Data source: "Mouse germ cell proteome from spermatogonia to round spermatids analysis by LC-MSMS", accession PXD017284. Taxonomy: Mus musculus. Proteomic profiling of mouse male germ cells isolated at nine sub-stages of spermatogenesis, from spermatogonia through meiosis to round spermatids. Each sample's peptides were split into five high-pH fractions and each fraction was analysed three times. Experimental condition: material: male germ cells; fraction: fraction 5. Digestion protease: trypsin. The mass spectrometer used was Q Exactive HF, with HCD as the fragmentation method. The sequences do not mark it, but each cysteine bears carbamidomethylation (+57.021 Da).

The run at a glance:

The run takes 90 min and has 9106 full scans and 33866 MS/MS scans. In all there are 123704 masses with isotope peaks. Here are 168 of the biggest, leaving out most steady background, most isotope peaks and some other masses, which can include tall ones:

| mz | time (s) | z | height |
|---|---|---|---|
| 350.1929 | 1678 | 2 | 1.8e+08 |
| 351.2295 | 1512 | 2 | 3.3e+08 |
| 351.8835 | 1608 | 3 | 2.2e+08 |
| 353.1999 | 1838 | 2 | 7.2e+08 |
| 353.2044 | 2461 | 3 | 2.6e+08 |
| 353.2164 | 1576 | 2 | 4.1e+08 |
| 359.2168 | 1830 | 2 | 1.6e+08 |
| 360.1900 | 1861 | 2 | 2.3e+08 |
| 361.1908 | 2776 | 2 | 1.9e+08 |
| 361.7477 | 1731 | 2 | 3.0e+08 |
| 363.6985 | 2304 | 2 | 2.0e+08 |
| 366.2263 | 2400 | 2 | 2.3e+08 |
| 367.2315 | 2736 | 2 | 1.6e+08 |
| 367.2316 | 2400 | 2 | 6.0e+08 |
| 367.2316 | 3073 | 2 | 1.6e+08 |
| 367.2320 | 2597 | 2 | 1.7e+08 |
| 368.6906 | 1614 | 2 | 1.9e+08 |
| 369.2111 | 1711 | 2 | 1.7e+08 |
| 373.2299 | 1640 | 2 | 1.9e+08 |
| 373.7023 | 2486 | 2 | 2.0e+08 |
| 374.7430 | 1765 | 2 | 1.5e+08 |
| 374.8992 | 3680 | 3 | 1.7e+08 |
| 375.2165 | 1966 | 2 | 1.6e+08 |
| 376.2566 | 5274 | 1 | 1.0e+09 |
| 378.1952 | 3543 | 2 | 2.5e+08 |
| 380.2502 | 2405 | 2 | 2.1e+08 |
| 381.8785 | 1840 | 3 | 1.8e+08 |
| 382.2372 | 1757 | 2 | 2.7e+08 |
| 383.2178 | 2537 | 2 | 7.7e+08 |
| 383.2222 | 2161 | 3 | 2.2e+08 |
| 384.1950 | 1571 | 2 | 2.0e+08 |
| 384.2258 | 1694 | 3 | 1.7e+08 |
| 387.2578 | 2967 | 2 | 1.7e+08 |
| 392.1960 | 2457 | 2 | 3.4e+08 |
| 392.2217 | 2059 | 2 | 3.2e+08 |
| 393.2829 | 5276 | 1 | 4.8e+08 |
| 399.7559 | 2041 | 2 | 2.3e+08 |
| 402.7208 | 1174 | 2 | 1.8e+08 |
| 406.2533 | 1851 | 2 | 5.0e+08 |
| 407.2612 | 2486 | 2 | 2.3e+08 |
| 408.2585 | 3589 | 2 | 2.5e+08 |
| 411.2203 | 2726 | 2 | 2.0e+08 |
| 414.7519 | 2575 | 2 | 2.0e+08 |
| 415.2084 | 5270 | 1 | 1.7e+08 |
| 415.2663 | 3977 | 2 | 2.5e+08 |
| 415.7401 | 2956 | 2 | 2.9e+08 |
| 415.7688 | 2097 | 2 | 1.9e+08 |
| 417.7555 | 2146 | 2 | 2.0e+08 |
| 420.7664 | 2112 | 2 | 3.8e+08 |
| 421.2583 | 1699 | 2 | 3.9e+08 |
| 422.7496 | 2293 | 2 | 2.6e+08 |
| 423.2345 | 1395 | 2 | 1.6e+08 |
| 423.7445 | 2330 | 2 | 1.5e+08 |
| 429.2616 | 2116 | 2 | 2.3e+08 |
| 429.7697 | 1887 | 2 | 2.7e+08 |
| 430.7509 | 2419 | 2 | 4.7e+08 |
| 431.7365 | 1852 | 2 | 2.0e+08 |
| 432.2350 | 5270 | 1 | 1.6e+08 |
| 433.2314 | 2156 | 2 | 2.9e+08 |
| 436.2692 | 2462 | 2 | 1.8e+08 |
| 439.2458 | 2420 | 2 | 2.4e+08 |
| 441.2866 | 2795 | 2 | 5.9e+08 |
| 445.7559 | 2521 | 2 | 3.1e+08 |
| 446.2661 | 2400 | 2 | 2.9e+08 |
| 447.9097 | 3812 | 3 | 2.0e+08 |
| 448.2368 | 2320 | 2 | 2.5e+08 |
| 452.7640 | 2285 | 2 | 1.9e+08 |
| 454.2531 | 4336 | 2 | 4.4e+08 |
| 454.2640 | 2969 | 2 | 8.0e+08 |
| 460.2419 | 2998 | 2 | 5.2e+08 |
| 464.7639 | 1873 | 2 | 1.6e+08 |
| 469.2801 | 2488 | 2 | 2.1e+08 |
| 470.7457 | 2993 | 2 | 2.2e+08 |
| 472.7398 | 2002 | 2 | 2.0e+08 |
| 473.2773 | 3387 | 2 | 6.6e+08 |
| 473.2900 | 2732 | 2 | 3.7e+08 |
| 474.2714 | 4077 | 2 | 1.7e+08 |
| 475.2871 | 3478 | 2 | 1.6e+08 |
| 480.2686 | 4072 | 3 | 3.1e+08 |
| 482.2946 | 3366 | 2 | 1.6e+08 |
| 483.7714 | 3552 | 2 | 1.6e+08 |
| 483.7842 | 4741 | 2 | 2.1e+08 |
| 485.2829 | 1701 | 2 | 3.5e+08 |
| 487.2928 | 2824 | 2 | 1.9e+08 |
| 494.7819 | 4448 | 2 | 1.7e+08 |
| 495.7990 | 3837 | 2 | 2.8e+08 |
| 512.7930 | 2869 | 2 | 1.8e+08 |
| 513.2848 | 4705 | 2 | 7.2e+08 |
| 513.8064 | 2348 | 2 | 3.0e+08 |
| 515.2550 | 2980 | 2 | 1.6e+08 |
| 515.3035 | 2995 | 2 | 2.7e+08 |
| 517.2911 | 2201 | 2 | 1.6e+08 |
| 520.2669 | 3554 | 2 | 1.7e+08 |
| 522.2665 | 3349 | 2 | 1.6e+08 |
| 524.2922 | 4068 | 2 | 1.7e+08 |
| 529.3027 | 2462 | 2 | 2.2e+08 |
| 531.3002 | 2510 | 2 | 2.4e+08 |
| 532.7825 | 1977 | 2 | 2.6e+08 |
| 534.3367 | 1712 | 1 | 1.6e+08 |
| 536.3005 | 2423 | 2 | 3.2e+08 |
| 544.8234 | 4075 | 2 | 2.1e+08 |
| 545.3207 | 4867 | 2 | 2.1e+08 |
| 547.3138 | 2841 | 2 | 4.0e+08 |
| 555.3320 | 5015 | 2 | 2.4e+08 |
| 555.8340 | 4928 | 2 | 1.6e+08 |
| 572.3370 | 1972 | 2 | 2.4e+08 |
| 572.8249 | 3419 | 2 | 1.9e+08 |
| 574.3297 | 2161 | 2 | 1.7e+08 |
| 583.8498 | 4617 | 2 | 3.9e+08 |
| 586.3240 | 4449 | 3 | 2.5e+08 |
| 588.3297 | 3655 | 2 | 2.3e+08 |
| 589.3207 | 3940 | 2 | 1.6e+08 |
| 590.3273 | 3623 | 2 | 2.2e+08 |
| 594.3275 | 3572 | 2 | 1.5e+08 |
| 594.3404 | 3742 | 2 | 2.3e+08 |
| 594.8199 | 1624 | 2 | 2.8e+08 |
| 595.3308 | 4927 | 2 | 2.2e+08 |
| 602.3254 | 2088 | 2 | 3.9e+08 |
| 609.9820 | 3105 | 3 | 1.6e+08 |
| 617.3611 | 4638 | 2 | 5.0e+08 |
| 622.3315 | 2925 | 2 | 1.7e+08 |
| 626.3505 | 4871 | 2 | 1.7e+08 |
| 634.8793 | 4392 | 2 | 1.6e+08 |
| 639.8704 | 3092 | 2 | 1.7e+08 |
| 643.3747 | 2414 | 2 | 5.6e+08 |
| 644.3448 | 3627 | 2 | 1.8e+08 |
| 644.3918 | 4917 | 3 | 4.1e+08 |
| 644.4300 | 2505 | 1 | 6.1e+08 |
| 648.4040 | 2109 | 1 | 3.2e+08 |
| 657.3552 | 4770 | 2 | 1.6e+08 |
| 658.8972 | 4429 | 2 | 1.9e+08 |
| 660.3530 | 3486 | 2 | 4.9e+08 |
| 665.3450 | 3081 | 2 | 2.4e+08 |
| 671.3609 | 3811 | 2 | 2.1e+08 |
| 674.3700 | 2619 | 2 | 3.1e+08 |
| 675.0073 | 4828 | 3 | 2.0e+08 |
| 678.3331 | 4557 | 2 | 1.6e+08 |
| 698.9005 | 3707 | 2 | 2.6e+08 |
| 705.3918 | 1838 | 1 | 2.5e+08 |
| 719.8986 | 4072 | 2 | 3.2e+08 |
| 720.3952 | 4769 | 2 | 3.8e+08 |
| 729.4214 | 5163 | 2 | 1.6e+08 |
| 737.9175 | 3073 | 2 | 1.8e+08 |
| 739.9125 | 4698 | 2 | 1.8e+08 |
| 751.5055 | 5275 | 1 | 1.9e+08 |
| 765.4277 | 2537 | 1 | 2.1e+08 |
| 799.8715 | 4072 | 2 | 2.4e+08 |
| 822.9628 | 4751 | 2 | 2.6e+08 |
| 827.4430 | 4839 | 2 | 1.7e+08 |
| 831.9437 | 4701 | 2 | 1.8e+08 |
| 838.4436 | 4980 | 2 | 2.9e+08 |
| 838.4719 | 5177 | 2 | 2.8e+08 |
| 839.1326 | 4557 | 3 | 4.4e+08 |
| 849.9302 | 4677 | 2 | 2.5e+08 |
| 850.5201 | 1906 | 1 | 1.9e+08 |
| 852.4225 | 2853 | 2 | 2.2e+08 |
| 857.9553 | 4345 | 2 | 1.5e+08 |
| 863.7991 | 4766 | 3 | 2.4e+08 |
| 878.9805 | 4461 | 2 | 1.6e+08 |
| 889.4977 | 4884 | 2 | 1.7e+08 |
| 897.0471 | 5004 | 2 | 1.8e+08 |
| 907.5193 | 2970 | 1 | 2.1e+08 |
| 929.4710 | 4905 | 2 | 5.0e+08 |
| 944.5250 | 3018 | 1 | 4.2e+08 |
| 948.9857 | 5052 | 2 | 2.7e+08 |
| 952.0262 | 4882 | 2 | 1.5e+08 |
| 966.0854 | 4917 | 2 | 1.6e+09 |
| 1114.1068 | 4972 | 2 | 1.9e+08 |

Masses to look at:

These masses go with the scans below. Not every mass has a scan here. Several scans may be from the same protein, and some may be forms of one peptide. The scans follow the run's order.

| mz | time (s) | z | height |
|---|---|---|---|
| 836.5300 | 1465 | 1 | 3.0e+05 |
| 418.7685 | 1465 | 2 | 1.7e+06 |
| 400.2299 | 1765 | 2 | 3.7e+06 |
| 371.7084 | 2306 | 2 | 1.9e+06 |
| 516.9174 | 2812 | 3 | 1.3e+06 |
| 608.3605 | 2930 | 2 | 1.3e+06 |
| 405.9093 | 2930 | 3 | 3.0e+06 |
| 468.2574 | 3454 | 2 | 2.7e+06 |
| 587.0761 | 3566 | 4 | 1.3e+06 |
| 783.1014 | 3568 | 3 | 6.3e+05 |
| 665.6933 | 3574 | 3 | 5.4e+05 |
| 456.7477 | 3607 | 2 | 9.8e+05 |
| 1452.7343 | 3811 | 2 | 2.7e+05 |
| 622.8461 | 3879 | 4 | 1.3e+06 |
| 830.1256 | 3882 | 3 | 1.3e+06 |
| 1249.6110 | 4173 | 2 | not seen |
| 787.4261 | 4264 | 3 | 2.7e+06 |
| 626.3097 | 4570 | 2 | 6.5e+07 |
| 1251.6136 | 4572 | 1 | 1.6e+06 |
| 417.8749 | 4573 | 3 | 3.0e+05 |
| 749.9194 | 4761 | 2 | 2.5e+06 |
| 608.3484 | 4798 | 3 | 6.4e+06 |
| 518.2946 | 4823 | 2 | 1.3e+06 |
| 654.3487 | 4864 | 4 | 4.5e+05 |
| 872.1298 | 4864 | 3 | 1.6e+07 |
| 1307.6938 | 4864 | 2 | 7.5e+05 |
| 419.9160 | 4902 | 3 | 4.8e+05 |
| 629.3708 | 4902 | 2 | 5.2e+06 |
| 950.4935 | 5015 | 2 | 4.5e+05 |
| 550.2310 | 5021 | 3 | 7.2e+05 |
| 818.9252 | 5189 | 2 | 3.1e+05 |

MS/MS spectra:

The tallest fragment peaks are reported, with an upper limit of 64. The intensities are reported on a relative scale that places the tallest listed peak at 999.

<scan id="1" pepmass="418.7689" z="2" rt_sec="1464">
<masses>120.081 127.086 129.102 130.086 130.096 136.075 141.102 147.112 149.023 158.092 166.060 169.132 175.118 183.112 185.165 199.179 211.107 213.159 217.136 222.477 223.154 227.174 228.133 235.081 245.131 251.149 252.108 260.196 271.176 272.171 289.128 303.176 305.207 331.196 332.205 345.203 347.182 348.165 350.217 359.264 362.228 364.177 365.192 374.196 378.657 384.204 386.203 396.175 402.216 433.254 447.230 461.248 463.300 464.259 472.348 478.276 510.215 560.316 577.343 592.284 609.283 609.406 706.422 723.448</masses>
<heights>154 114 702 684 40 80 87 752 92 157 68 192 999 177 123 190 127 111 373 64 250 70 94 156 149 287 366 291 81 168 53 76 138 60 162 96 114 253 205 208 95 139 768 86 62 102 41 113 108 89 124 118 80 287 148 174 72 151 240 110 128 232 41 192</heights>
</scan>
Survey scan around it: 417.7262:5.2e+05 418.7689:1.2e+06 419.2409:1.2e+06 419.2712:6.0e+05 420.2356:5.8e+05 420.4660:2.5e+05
Likeliest peptide: INHIVLK [99%]
Peak assignments: y1 147.112, y2 260.196, y3 359.264, y4 472.348, y5 609.406, y5^2+ 305.207, y6 723.448, y6^2+ 362.228, b2 228.133, b3 365.192, b4 478.276, b5 577.343, y1-H2O 129.102, y1-NH3 130.086, y6-NH3 706.422, b2-NH3 211.107, b3-H2O 347.182, b3-NH3 348.165, b4-NH3 461.248, b5-NH3 560.316, HIV internal 350.217, HIVL internal 463.300, NHIV internal 464.259

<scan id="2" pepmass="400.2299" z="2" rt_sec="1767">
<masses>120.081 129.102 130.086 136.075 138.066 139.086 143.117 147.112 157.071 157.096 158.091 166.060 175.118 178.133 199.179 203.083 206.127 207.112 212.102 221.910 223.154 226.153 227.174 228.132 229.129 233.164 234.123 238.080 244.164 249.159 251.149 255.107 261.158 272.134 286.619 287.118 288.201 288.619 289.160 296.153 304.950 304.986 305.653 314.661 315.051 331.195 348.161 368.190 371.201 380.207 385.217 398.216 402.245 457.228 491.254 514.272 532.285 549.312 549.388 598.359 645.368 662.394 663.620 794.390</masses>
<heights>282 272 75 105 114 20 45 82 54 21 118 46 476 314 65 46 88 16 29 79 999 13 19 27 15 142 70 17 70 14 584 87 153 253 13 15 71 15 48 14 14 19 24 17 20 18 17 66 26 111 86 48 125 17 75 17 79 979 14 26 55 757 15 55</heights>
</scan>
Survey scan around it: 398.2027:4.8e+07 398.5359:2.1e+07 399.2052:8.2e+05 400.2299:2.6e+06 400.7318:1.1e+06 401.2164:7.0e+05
Likeliest peptide: no reliable match

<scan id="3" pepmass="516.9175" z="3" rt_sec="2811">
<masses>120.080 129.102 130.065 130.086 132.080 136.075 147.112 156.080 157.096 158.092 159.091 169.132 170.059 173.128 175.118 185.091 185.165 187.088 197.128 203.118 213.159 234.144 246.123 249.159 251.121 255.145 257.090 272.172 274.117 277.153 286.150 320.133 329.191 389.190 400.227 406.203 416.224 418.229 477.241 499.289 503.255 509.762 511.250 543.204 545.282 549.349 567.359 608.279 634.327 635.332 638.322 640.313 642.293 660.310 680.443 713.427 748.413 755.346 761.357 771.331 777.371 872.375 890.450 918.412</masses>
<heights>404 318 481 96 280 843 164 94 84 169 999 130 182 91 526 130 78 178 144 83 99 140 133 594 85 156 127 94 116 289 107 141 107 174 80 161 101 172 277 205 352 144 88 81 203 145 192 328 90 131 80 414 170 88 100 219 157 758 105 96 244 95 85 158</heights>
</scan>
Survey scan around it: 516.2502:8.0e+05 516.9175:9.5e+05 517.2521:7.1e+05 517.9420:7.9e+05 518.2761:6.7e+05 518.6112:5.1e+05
Likeliest peptide: WSWAGALHHSSPGR [98%]
Peak assignments: y1 175.118, y3 329.191, y4 416.224, y5 503.255, y6 640.313, y7 777.371, y7^2+ 389.190, y8 890.450, y10^2+ 509.762, y11^2+ 545.282, y12^2+ 638.322, b2 274.117, y1-NH3 158.092, a2 246.123, W immonium 159.091
Looks chimeric with: IYFMAGSSR (2+), giving b2 277.153, y4 406.203, y5 477.241, y6 608.279, y7 755.346, y8 918.412

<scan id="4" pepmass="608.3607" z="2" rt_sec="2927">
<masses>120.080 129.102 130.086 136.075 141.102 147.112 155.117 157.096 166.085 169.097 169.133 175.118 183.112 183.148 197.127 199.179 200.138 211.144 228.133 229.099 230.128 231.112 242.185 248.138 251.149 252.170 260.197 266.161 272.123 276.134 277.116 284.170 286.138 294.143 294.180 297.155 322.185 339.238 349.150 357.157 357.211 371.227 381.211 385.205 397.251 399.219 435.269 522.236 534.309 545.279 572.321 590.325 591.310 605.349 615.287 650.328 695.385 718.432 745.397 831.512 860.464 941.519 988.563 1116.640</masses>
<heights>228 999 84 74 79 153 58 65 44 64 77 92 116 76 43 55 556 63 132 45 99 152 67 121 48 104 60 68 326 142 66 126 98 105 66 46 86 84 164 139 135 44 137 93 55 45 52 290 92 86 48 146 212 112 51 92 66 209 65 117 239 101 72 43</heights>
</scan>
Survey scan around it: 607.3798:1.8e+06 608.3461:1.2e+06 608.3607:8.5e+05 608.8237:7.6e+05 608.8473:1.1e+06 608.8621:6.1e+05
Likeliest peptide: VGDLILAHLHK [99%]
Peak assignments: y1 147.112, y2 284.170, y3 397.251, y4 534.309, y5 605.349, y6 718.432, y7 831.512, y10 1116.640, b2 157.096, b3 272.123, b4 385.205, y1-NH3 130.086, y2-H2O 266.161, a2 129.102, a4 357.211, GDL internal 286.138, LAH internal 322.185, GDLI internal 399.219, ILAH internal 435.269

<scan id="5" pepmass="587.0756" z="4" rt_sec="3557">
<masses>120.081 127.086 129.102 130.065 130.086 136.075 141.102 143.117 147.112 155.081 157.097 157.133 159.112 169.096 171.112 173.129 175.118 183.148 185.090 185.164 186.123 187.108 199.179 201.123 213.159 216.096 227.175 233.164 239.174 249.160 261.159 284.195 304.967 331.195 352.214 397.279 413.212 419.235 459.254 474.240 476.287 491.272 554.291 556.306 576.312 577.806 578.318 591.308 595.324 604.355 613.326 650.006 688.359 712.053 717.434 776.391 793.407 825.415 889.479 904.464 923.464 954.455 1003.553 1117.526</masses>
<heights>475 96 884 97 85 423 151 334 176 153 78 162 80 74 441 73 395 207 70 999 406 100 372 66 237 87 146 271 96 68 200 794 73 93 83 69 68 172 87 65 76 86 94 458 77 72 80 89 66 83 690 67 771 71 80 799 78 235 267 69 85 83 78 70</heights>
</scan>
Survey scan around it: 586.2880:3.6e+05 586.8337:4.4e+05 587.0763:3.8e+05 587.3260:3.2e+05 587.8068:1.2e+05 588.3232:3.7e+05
Likeliest peptide: VIGKPAHLIVSLYEHPSISER [90%]
Peak assignments: y1 175.118, y5 591.308, y6 688.359, y7 825.415, y7^2+ 413.212, y8 954.455, y9 1117.526, y17^3+ 650.006, b2 213.159, b7^2+ 352.214, a2 185.164, PAHL internal 419.235, Y immonium 136.075

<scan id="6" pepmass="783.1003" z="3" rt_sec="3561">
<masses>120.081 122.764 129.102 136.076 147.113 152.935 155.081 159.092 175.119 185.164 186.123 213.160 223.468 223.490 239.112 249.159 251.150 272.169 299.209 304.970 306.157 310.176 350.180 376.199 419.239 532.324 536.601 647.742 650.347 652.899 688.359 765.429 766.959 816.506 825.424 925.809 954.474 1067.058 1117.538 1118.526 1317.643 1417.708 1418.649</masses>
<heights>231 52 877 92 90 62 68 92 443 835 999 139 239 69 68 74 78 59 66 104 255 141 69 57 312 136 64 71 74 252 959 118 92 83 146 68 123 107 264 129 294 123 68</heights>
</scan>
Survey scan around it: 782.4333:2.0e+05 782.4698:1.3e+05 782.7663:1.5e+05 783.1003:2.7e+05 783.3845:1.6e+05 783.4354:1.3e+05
Likeliest peptide: VIGKPAHLIVSLYEHPSISER via the M+2 peak [90%]
Peak assignments: y1 175.119, y6 688.359, y7 825.424, y8 954.474, y9 1117.538, y11 1317.643, y19^2+ 1067.058, b2 213.160, b8 816.506, a2 185.164, IGK internal 299.209, PAH internal 306.157, PAHL internal 419.239, PAHLI internal 532.324, Y immonium 136.076

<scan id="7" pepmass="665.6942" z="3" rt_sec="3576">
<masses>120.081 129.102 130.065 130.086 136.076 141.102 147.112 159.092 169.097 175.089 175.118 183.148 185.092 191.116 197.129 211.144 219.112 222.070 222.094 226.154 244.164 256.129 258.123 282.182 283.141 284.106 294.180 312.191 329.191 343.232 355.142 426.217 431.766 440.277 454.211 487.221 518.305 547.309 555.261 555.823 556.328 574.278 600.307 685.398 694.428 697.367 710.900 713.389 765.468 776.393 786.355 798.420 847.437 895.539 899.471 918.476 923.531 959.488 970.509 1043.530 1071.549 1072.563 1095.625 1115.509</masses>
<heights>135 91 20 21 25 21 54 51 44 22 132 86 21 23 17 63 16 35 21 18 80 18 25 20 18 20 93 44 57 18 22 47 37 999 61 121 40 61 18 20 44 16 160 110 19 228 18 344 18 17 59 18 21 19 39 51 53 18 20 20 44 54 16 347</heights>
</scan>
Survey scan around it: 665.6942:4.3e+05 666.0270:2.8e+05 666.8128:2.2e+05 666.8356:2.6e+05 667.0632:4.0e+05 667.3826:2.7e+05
Likeliest peptide: RGSADIIPLTATTPPCVPK via the M+1 peak [99%]
Peak assignments: y1 147.112, y2 244.164, y3 343.232, y6 697.367, y7 798.420, y8 899.471, y9 970.509, y10 1071.549, b5 487.221, b6 600.307, b7 713.389, b9 923.531, b11 1095.625, y1-H2O 129.102, y1-NH3 130.086, y2-H2O 226.154, a7 685.398, a9 895.539, PLT-H2O internal 294.180, PLT internal 312.191, PPC internal 355.142, PPCV internal 454.211

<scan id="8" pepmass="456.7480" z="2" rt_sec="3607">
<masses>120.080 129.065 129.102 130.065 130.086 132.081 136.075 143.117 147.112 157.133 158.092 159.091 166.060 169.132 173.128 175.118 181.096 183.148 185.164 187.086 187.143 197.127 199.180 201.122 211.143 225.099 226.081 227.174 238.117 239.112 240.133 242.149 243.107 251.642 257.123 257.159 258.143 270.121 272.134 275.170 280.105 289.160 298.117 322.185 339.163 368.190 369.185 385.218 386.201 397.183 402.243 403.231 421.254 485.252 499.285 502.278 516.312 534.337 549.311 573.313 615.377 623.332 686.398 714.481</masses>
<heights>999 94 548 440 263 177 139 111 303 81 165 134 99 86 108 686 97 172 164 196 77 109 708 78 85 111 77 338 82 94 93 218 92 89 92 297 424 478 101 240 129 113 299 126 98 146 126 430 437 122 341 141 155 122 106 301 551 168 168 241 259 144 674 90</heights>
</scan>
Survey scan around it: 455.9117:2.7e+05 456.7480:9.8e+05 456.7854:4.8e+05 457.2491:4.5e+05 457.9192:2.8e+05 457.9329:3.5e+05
Likeliest peptide: (pyro)-QWVLQQK [99%]
Peak assignments: y1 147.112, y2 275.170, y3 403.231, y4 516.312, y5 615.377, b2 298.117, b3 397.183, y1-H2O 129.102, y1-NH3 130.086, y2-H2O 257.159, y2-NH3 258.143, y3-H2O 385.218, y3-NH3 386.201, y4-NH3 499.285, b2-H2O 280.105, a2 270.121, W immonium 159.091

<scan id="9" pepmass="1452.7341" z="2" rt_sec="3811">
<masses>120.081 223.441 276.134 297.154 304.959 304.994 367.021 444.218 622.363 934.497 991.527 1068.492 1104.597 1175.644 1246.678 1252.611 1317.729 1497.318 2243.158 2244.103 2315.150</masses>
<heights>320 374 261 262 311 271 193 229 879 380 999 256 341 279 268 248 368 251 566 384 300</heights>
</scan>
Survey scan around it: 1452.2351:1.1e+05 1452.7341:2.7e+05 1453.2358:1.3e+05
Likeliest peptide: AGFQSVAPSGGAGASGGAGVAAALGPGGTPGPPVR via the M+1 peak [90%]
Peak assignments: y6 622.363, y10 934.497, y11 991.527, y12 1104.597, y13 1175.644, y14 1246.678, y15 1317.729, y28 2243.158, b3 276.134, F immonium 120.081

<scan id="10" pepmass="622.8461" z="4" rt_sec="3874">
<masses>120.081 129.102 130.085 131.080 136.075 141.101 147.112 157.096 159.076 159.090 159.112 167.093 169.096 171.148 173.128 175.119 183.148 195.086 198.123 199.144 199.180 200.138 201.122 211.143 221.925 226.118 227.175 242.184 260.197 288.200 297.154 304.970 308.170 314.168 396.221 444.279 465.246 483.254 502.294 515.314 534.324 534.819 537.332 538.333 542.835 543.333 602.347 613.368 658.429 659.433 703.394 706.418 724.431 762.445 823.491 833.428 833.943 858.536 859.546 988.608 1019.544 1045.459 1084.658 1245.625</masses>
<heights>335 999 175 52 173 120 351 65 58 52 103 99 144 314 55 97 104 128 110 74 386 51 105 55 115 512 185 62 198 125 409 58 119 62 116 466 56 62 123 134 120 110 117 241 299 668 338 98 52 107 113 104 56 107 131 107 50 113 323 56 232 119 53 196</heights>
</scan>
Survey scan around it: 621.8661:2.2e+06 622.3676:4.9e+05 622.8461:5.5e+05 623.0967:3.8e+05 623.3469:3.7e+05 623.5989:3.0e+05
Likeliest peptide: KIPAGAVSVLLGHPDVSGSTSAPSLK [90%]
Peak assignments: y1 147.112, y2 260.197, y4 444.279, y5 515.314, y6 602.347, y7 703.394, y13 1245.625, y17^2+ 833.428, b2 242.184, b6 538.333, b8 724.431, b9 823.491, y1-H2O 129.102, y1-NH3 130.085, b8-H2O 706.418, b13-H2O^2+ 613.368, PAG internal 226.118, PAGA internal 297.154, LGH internal 308.170, PAGAV internal 396.221, PAGAVS internal 483.254

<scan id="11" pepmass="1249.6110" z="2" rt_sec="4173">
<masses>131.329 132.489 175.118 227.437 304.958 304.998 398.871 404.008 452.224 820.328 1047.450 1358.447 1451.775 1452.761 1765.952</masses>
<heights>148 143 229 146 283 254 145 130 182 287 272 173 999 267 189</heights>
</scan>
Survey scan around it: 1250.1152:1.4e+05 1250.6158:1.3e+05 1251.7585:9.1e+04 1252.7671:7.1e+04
Likeliest peptide: MAEYTHSAGVPSLNAALMHTLQR [60%]
Peak assignments: y1 175.118, y13 1451.775, y17 1765.952, b7 820.328, b10 1047.450

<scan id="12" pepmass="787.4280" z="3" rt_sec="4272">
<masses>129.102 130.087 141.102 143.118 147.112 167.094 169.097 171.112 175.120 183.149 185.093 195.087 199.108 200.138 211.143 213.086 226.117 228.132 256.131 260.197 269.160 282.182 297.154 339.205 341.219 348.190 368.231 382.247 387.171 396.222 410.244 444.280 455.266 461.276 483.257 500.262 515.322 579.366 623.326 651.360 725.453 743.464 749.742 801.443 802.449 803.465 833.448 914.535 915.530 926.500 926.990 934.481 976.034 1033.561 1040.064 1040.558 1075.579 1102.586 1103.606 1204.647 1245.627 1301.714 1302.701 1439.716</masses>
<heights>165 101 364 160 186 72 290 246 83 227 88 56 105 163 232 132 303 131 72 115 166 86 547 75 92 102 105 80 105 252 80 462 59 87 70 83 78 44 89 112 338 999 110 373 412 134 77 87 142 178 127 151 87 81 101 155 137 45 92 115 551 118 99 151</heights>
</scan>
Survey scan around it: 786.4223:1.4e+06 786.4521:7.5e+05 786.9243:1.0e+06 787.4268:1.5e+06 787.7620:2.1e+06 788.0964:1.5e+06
Compared with scan 10, the neutral mass is about 128.09 Da lighter. Shared peaks include that scan's y1, y2, y4, y5 and y13. Shifted by that mass: that scan's b6 to 410.244 (b5 here).
Likeliest peptide: IPAGAVSVLLGHPDVSGSTSAPSLK [99%]
Peak assignments: y1 147.112, y2 260.197, y4 444.280, y5 515.322, y10 934.481, y11 1033.561, y13 1245.627, y13^2+ 623.326, y15 1439.716, y17^2+ 833.448, y19^2+ 926.500, y20^2+ 976.034, y22^2+ 1040.064, y23^2+ 1075.579, y24^3+ 749.742, b2 211.143, b3 282.182, b4 339.205, b5 410.244, y1-H2O 129.102, y1-NH3 130.087, a2 183.149, a5 382.247, PAG internal 226.117, SAP internal 256.131, PAGAVS internal 483.257, y22^2+ 13C 1040.558

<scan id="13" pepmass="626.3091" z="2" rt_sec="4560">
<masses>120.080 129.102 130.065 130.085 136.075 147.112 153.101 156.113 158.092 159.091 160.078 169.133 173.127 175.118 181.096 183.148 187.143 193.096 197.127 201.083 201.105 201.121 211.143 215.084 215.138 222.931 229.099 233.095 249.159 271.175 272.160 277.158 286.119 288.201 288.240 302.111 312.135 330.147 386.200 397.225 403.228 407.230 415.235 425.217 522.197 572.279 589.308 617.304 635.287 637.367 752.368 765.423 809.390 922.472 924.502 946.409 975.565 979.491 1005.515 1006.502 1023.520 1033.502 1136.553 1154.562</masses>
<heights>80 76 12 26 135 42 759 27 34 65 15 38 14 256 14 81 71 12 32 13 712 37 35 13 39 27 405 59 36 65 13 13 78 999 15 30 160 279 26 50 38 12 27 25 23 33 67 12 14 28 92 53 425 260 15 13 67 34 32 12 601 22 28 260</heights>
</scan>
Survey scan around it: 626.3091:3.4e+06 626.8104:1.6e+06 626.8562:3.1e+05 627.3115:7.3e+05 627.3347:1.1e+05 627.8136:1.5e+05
Likeliest peptide: PMTLGYWDIR [99%]
Peak assignments: y1 175.118, y2 288.201, y3 403.228, y4 589.308, y5 752.368, y6 809.390, y7 922.472, y8 1023.520, y9 1154.562, b2 229.099, b3 330.147, y1-NH3 158.092, y2-NH3 271.175, y3-NH3 386.200, y4-NH3 572.279, y8-H2O 1005.515, y8-NH3 1006.502, y9-H2O 1136.553, b3-H2O 312.135, b4-H2O 425.217, b8-H2O 946.409, a2 201.105, parent-H2O^2+ 617.304, TL-CO internal 187.143, TL-H2O internal 197.127, MT-H2O internal 215.084, TL internal 215.138, MT internal 233.095, TLG internal 272.160, WD internal 302.111, GYWD internal 522.197, Y immonium 136.075, W immonium 159.091

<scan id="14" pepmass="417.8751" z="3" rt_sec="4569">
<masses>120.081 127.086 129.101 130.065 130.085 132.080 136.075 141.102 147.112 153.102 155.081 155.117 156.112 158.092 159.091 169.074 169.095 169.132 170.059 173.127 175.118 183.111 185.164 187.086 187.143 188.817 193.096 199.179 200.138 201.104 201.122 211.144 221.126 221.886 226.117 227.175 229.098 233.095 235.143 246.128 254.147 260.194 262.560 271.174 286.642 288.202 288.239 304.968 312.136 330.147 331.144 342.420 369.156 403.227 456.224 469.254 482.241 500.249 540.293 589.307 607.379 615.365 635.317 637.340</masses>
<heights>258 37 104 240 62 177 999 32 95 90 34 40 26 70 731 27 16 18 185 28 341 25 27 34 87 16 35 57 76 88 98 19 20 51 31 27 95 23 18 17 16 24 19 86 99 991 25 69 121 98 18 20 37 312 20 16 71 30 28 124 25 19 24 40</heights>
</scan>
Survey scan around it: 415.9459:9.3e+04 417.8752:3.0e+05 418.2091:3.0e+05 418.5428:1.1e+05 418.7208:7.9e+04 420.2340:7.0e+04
Same neutral mass as scan 13, in a different charge state and at about the same time. The peaks in common include that scan's b2, b3, y1, y2, y3 and y4.
Likeliest peptide: PMTLGYWDIR [99%]
Peak assignments: y1 175.118, y2 288.202, y3 403.227, y4 589.307, b2 229.098, b3 330.147, b5 500.249, y1-NH3 158.092, y2-NH3 271.174, y4-NH3^2+ 286.642, b3-H2O 312.136, b5-H2O 482.241, a2 201.104, MT internal 233.095, Y immonium 136.075, W immonium 159.091

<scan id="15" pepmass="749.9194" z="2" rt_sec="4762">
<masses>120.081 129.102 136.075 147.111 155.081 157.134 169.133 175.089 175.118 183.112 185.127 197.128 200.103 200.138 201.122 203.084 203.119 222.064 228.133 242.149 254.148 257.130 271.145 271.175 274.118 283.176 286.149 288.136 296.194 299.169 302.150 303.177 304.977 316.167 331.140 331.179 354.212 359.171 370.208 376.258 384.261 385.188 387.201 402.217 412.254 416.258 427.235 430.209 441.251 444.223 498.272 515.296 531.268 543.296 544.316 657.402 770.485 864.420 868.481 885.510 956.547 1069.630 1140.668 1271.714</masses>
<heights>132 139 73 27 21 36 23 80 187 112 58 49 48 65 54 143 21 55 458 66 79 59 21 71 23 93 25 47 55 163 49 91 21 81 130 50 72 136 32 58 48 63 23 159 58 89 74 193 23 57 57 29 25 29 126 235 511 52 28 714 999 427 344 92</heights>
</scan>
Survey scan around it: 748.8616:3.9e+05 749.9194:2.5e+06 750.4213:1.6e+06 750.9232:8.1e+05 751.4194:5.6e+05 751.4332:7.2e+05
Likeliest peptide: AGVMALAN(deam)LLQIQR [99%]
Peak assignments: y1 175.118, y2 303.177, y3 416.258, y4 544.316, y5 657.402, y6 770.485, y7 885.510, y8 956.547, y9 1069.630, y10 1140.668, y11 1271.714, b3 228.133, b4 359.171, b5 430.209, b6 543.296, y2-NH3 286.149, y7-NH3 868.481, a3 200.138, a4 331.179, a5 402.217, a6 515.296, AL-CO internal 157.134, MA-CO internal 175.089, AL internal 185.127, MA internal 203.084, LQ internal 242.149, GVM internal 288.136, VMA internal 302.150, MAL internal 316.167, QIQ internal 370.208, MALA internal 387.201

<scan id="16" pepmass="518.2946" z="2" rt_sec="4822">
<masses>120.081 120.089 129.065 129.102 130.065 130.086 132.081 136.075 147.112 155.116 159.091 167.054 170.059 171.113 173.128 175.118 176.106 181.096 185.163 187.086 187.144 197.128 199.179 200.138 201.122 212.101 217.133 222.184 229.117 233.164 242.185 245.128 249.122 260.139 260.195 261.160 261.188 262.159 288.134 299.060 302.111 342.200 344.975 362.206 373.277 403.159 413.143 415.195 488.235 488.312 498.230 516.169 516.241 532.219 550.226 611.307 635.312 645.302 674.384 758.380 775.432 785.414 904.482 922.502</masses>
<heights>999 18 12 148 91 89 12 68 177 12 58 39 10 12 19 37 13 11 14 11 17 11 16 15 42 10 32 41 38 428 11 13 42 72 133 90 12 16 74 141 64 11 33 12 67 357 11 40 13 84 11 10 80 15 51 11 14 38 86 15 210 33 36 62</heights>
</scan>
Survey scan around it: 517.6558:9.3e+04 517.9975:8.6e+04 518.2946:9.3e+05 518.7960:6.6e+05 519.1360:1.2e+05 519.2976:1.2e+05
Likeliest peptide: LFTWDILK [99%]
Peak assignments: y1 147.112, y2 260.195, y3 373.277, y4 488.312, y5 674.384, y6 775.432, y7 922.502, b2 261.160, b3 362.206, y1-H2O 129.102, y1-NH3 130.086, y2-H2O 242.185, y7-H2O 904.482, b5-H2O 645.302, b6-H2O 758.380, a2 233.164, DI-CO internal 201.122, DI internal 229.117, FT internal 249.122, TW-CO internal 260.139, TW internal 288.134, WD internal 302.111, DIL internal 342.200, TWD internal 403.159, WDI internal 415.195, TWDI internal 516.241, FTWD internal 550.226, F immonium 120.081, W immonium 159.091

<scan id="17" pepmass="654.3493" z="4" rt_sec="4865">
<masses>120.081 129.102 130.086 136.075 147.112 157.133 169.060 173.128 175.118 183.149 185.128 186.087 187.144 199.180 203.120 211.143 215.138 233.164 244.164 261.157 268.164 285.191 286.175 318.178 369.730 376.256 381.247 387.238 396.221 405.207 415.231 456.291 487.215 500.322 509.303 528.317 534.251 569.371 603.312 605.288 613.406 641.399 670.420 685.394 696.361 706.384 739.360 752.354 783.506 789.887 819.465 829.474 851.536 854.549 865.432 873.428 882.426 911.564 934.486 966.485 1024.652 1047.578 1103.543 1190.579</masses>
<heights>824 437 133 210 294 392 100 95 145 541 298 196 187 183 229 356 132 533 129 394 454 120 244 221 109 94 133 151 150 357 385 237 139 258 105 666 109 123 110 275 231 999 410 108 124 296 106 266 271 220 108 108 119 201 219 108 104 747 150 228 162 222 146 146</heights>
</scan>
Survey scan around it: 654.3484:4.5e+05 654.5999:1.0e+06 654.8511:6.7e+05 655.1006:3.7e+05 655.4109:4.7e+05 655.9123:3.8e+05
Likeliest peptide: IPIGFIPLGQTSSLSHTLFAESGNK [99%]
Peak assignments: y1 147.112, y2 261.157, y3 318.178, y4 405.207, y5 534.251, y6 605.288, y7 752.354, y8 865.432, y9 966.485, y10 1103.543, y11 1190.579, y14^2+ 739.360, y15^2+ 789.887, y17^2+ 882.426, y20^3+ 696.361, b2 211.143, b4 381.247, b5 528.317, b6 641.399, b8 851.536, y1-H2O 129.102, y1-NH3 130.086, y17-H2O^2+ 873.428, a2 183.149, a5 500.322, a6 613.406, GQ internal 186.087, TL-CO internal 187.144, TL internal 215.138, PIG internal 268.164, PLGQ internal 396.221, PIGF internal 415.231, F immonium 120.081

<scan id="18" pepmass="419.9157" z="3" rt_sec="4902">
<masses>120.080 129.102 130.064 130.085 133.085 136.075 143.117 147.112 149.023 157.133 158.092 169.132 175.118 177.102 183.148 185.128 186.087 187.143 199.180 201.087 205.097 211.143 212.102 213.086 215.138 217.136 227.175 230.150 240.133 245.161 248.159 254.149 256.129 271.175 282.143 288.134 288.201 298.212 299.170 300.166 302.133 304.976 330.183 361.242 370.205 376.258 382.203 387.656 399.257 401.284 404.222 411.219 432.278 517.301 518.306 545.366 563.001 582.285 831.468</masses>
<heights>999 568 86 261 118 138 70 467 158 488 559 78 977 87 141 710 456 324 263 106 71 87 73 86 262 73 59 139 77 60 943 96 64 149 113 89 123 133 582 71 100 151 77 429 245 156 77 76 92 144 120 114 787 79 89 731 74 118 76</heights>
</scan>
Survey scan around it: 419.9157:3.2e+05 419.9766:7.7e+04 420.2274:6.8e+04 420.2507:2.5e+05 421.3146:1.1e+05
Likeliest peptide: NAIAETIIALTK [99%]
Peak assignments: y1 147.112, y2 248.159, y3 361.242, y4 432.278, y5 545.366, b2 186.087, b3 299.170, b4 370.205, y1-H2O 129.102, y1-NH3 130.085, y2-H2O 230.150, b3-NH3 282.143, b6-H2O 582.285, a2 158.092, a3 271.175, AI-CO internal 157.133, AI internal 185.128, TI-CO internal 187.143, II-CO internal 199.180, AE internal 201.087, TI internal 215.138, II internal 227.175, IIA internal 298.212, AET internal 302.133, TIIA internal 399.257

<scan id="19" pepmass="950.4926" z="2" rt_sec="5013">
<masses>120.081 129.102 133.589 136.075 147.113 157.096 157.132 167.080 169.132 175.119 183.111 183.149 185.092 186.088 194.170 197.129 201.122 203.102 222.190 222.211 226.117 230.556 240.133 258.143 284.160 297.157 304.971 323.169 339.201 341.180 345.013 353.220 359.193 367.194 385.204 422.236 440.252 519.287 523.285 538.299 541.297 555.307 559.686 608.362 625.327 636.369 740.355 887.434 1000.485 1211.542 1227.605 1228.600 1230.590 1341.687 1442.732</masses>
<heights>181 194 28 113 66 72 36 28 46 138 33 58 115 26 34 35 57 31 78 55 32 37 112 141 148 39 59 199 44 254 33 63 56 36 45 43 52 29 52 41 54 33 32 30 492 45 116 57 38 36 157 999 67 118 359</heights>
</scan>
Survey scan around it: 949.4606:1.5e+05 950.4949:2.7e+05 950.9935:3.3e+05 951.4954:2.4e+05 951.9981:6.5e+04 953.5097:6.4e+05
Likeliest peptide: GVTTVTLPMIFN(deam)SSYLR [99%]
Peak assignments: y1 175.119, y4 538.299, y5 625.327, y6 740.355, y7 887.434, y10 1228.600, y11 1341.687, y12 1442.732, b2 157.096, b3 258.143, b4 359.193, b3-H2O 240.133, b4-H2O 341.180, b5-H2O 440.252, b6-H2O 541.297, a2 129.102, VT-H2O internal 183.111, TT-H2O internal 185.092, VT internal 201.122, TT internal 203.102, F immonium 120.081, Y immonium 136.075

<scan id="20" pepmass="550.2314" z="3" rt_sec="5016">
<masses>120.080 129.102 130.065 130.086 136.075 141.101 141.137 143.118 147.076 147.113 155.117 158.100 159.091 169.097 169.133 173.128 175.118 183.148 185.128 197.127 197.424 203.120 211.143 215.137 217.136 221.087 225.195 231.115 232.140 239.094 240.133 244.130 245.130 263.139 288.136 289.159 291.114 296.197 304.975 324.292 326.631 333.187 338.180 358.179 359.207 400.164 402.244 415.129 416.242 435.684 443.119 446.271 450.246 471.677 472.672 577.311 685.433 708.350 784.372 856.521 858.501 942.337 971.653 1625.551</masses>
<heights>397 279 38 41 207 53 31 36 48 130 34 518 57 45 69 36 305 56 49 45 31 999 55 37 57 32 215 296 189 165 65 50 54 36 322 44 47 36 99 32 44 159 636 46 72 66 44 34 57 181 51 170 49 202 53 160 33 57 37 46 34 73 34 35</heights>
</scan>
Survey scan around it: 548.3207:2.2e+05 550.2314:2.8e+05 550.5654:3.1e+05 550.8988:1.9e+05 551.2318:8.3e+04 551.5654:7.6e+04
Likeliest peptide: no confident match

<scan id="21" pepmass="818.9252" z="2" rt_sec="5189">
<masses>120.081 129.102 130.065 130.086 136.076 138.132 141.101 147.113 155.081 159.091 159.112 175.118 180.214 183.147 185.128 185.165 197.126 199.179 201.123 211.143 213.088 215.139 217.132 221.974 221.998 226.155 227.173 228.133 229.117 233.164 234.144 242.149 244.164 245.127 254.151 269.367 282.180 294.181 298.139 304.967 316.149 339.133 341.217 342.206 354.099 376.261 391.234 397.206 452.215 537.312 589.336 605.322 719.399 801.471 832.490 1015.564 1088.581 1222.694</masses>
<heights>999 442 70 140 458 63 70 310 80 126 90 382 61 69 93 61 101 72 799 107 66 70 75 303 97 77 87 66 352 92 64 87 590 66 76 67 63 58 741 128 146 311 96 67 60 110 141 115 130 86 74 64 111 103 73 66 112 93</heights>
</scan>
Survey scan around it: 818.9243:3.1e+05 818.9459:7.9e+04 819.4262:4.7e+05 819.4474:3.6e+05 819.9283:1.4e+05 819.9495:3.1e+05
Likeliest peptide: not identified

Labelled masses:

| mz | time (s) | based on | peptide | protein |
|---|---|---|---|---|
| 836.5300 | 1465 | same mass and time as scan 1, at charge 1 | INHIVLK | Mycbp2 |
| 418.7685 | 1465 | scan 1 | INHIVLK | Mycbp2 |
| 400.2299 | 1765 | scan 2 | unknown | - |
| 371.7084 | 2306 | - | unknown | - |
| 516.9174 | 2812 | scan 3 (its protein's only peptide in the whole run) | WSWAGALHHSSPGR | Map7d1 (rests on one peptide) |
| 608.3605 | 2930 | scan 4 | VGDLILAHLHK | Gle1 |
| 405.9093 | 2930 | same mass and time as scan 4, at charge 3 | VGDLILAHLHK | Gle1 |
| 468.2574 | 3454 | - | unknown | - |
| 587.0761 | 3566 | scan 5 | VIGKPAHLIVSLYEHPSISER | Kntc1 |
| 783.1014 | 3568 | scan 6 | VIGKPAHLIVSLYEHPSISER via the M+2 peak | Kntc1 |
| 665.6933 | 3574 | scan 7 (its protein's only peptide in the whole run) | RGSADIIPLTATTPPCVPK via the M+1 peak | Sh3pxd2a (rests on one peptide) |
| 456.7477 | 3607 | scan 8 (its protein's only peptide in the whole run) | (pyro)-QWVLQQK | Zwint (rests on one peptide) |
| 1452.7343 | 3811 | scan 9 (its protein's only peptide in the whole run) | AGFQSVAPSGGAGASGGAGVAAALGPGGTPGPPVR via the M+1 peak | Smarcd1 (rests on one peptide) |
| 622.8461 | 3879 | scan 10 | KIPAGAVSVLLGHPDVSGSTSAPSLK | Washc2 |
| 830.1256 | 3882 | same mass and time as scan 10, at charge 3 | KIPAGAVSVLLGHPDVSGSTSAPSLK | Washc2 |
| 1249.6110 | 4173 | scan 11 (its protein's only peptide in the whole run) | MAEYTHSAGVPSLNAALMHTLQR (uncertain) | Gosr1, if the peptide is right (rests on one peptide) |
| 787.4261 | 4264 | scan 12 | IPAGAVSVLLGHPDVSGSTSAPSLK | Washc2 |
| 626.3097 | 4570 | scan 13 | PMTLGYWDIR | Gstm2 (or a close relative) |
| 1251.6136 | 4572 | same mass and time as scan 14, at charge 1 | PMTLGYWDIR | Gstm2 (or a close relative) |
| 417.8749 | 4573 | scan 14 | PMTLGYWDIR | Gstm2 (or a close relative) |
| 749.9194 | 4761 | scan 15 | AGVMALAN(deam)LLQIQR | RTRAF |
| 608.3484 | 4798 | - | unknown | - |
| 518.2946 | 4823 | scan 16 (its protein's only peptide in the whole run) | LFTWDILK | Slc35f2 (rests on one peptide) |
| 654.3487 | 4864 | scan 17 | IPIGFIPLGQTSSLSHTLFAESGNK | Agk |
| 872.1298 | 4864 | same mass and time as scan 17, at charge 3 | IPIGFIPLGQTSSLSHTLFAESGNK | Agk |
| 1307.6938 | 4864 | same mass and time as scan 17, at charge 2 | IPIGFIPLGQTSSLSHTLFAESGNK | Agk |
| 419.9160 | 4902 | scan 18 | NAIAETIIALTK | Mycbp2 |
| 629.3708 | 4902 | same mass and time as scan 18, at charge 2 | NAIAETIIALTK | Mycbp2 |
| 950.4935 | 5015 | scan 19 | GVTTVTLPMIFN(deam)SSYLR | Mycbp2 |
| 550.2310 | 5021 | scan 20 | unknown | - |
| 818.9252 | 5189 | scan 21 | unknown | - |

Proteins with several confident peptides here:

- Scans 1, 18 and 19: 3 peptides of E3 ubiquitin-protein ligase MYCBP2 (Mycbp2, Q7TPH6). These scans cover residues 4210-4226, 4268-4279 and 4553-4559 of its 4749 residues.
- Scans 10 and 12: 2 peptides of WASH complex subunit 2 (Washc2, Q6PGL7). These scans cover residues 394-419 of its 1334 residues.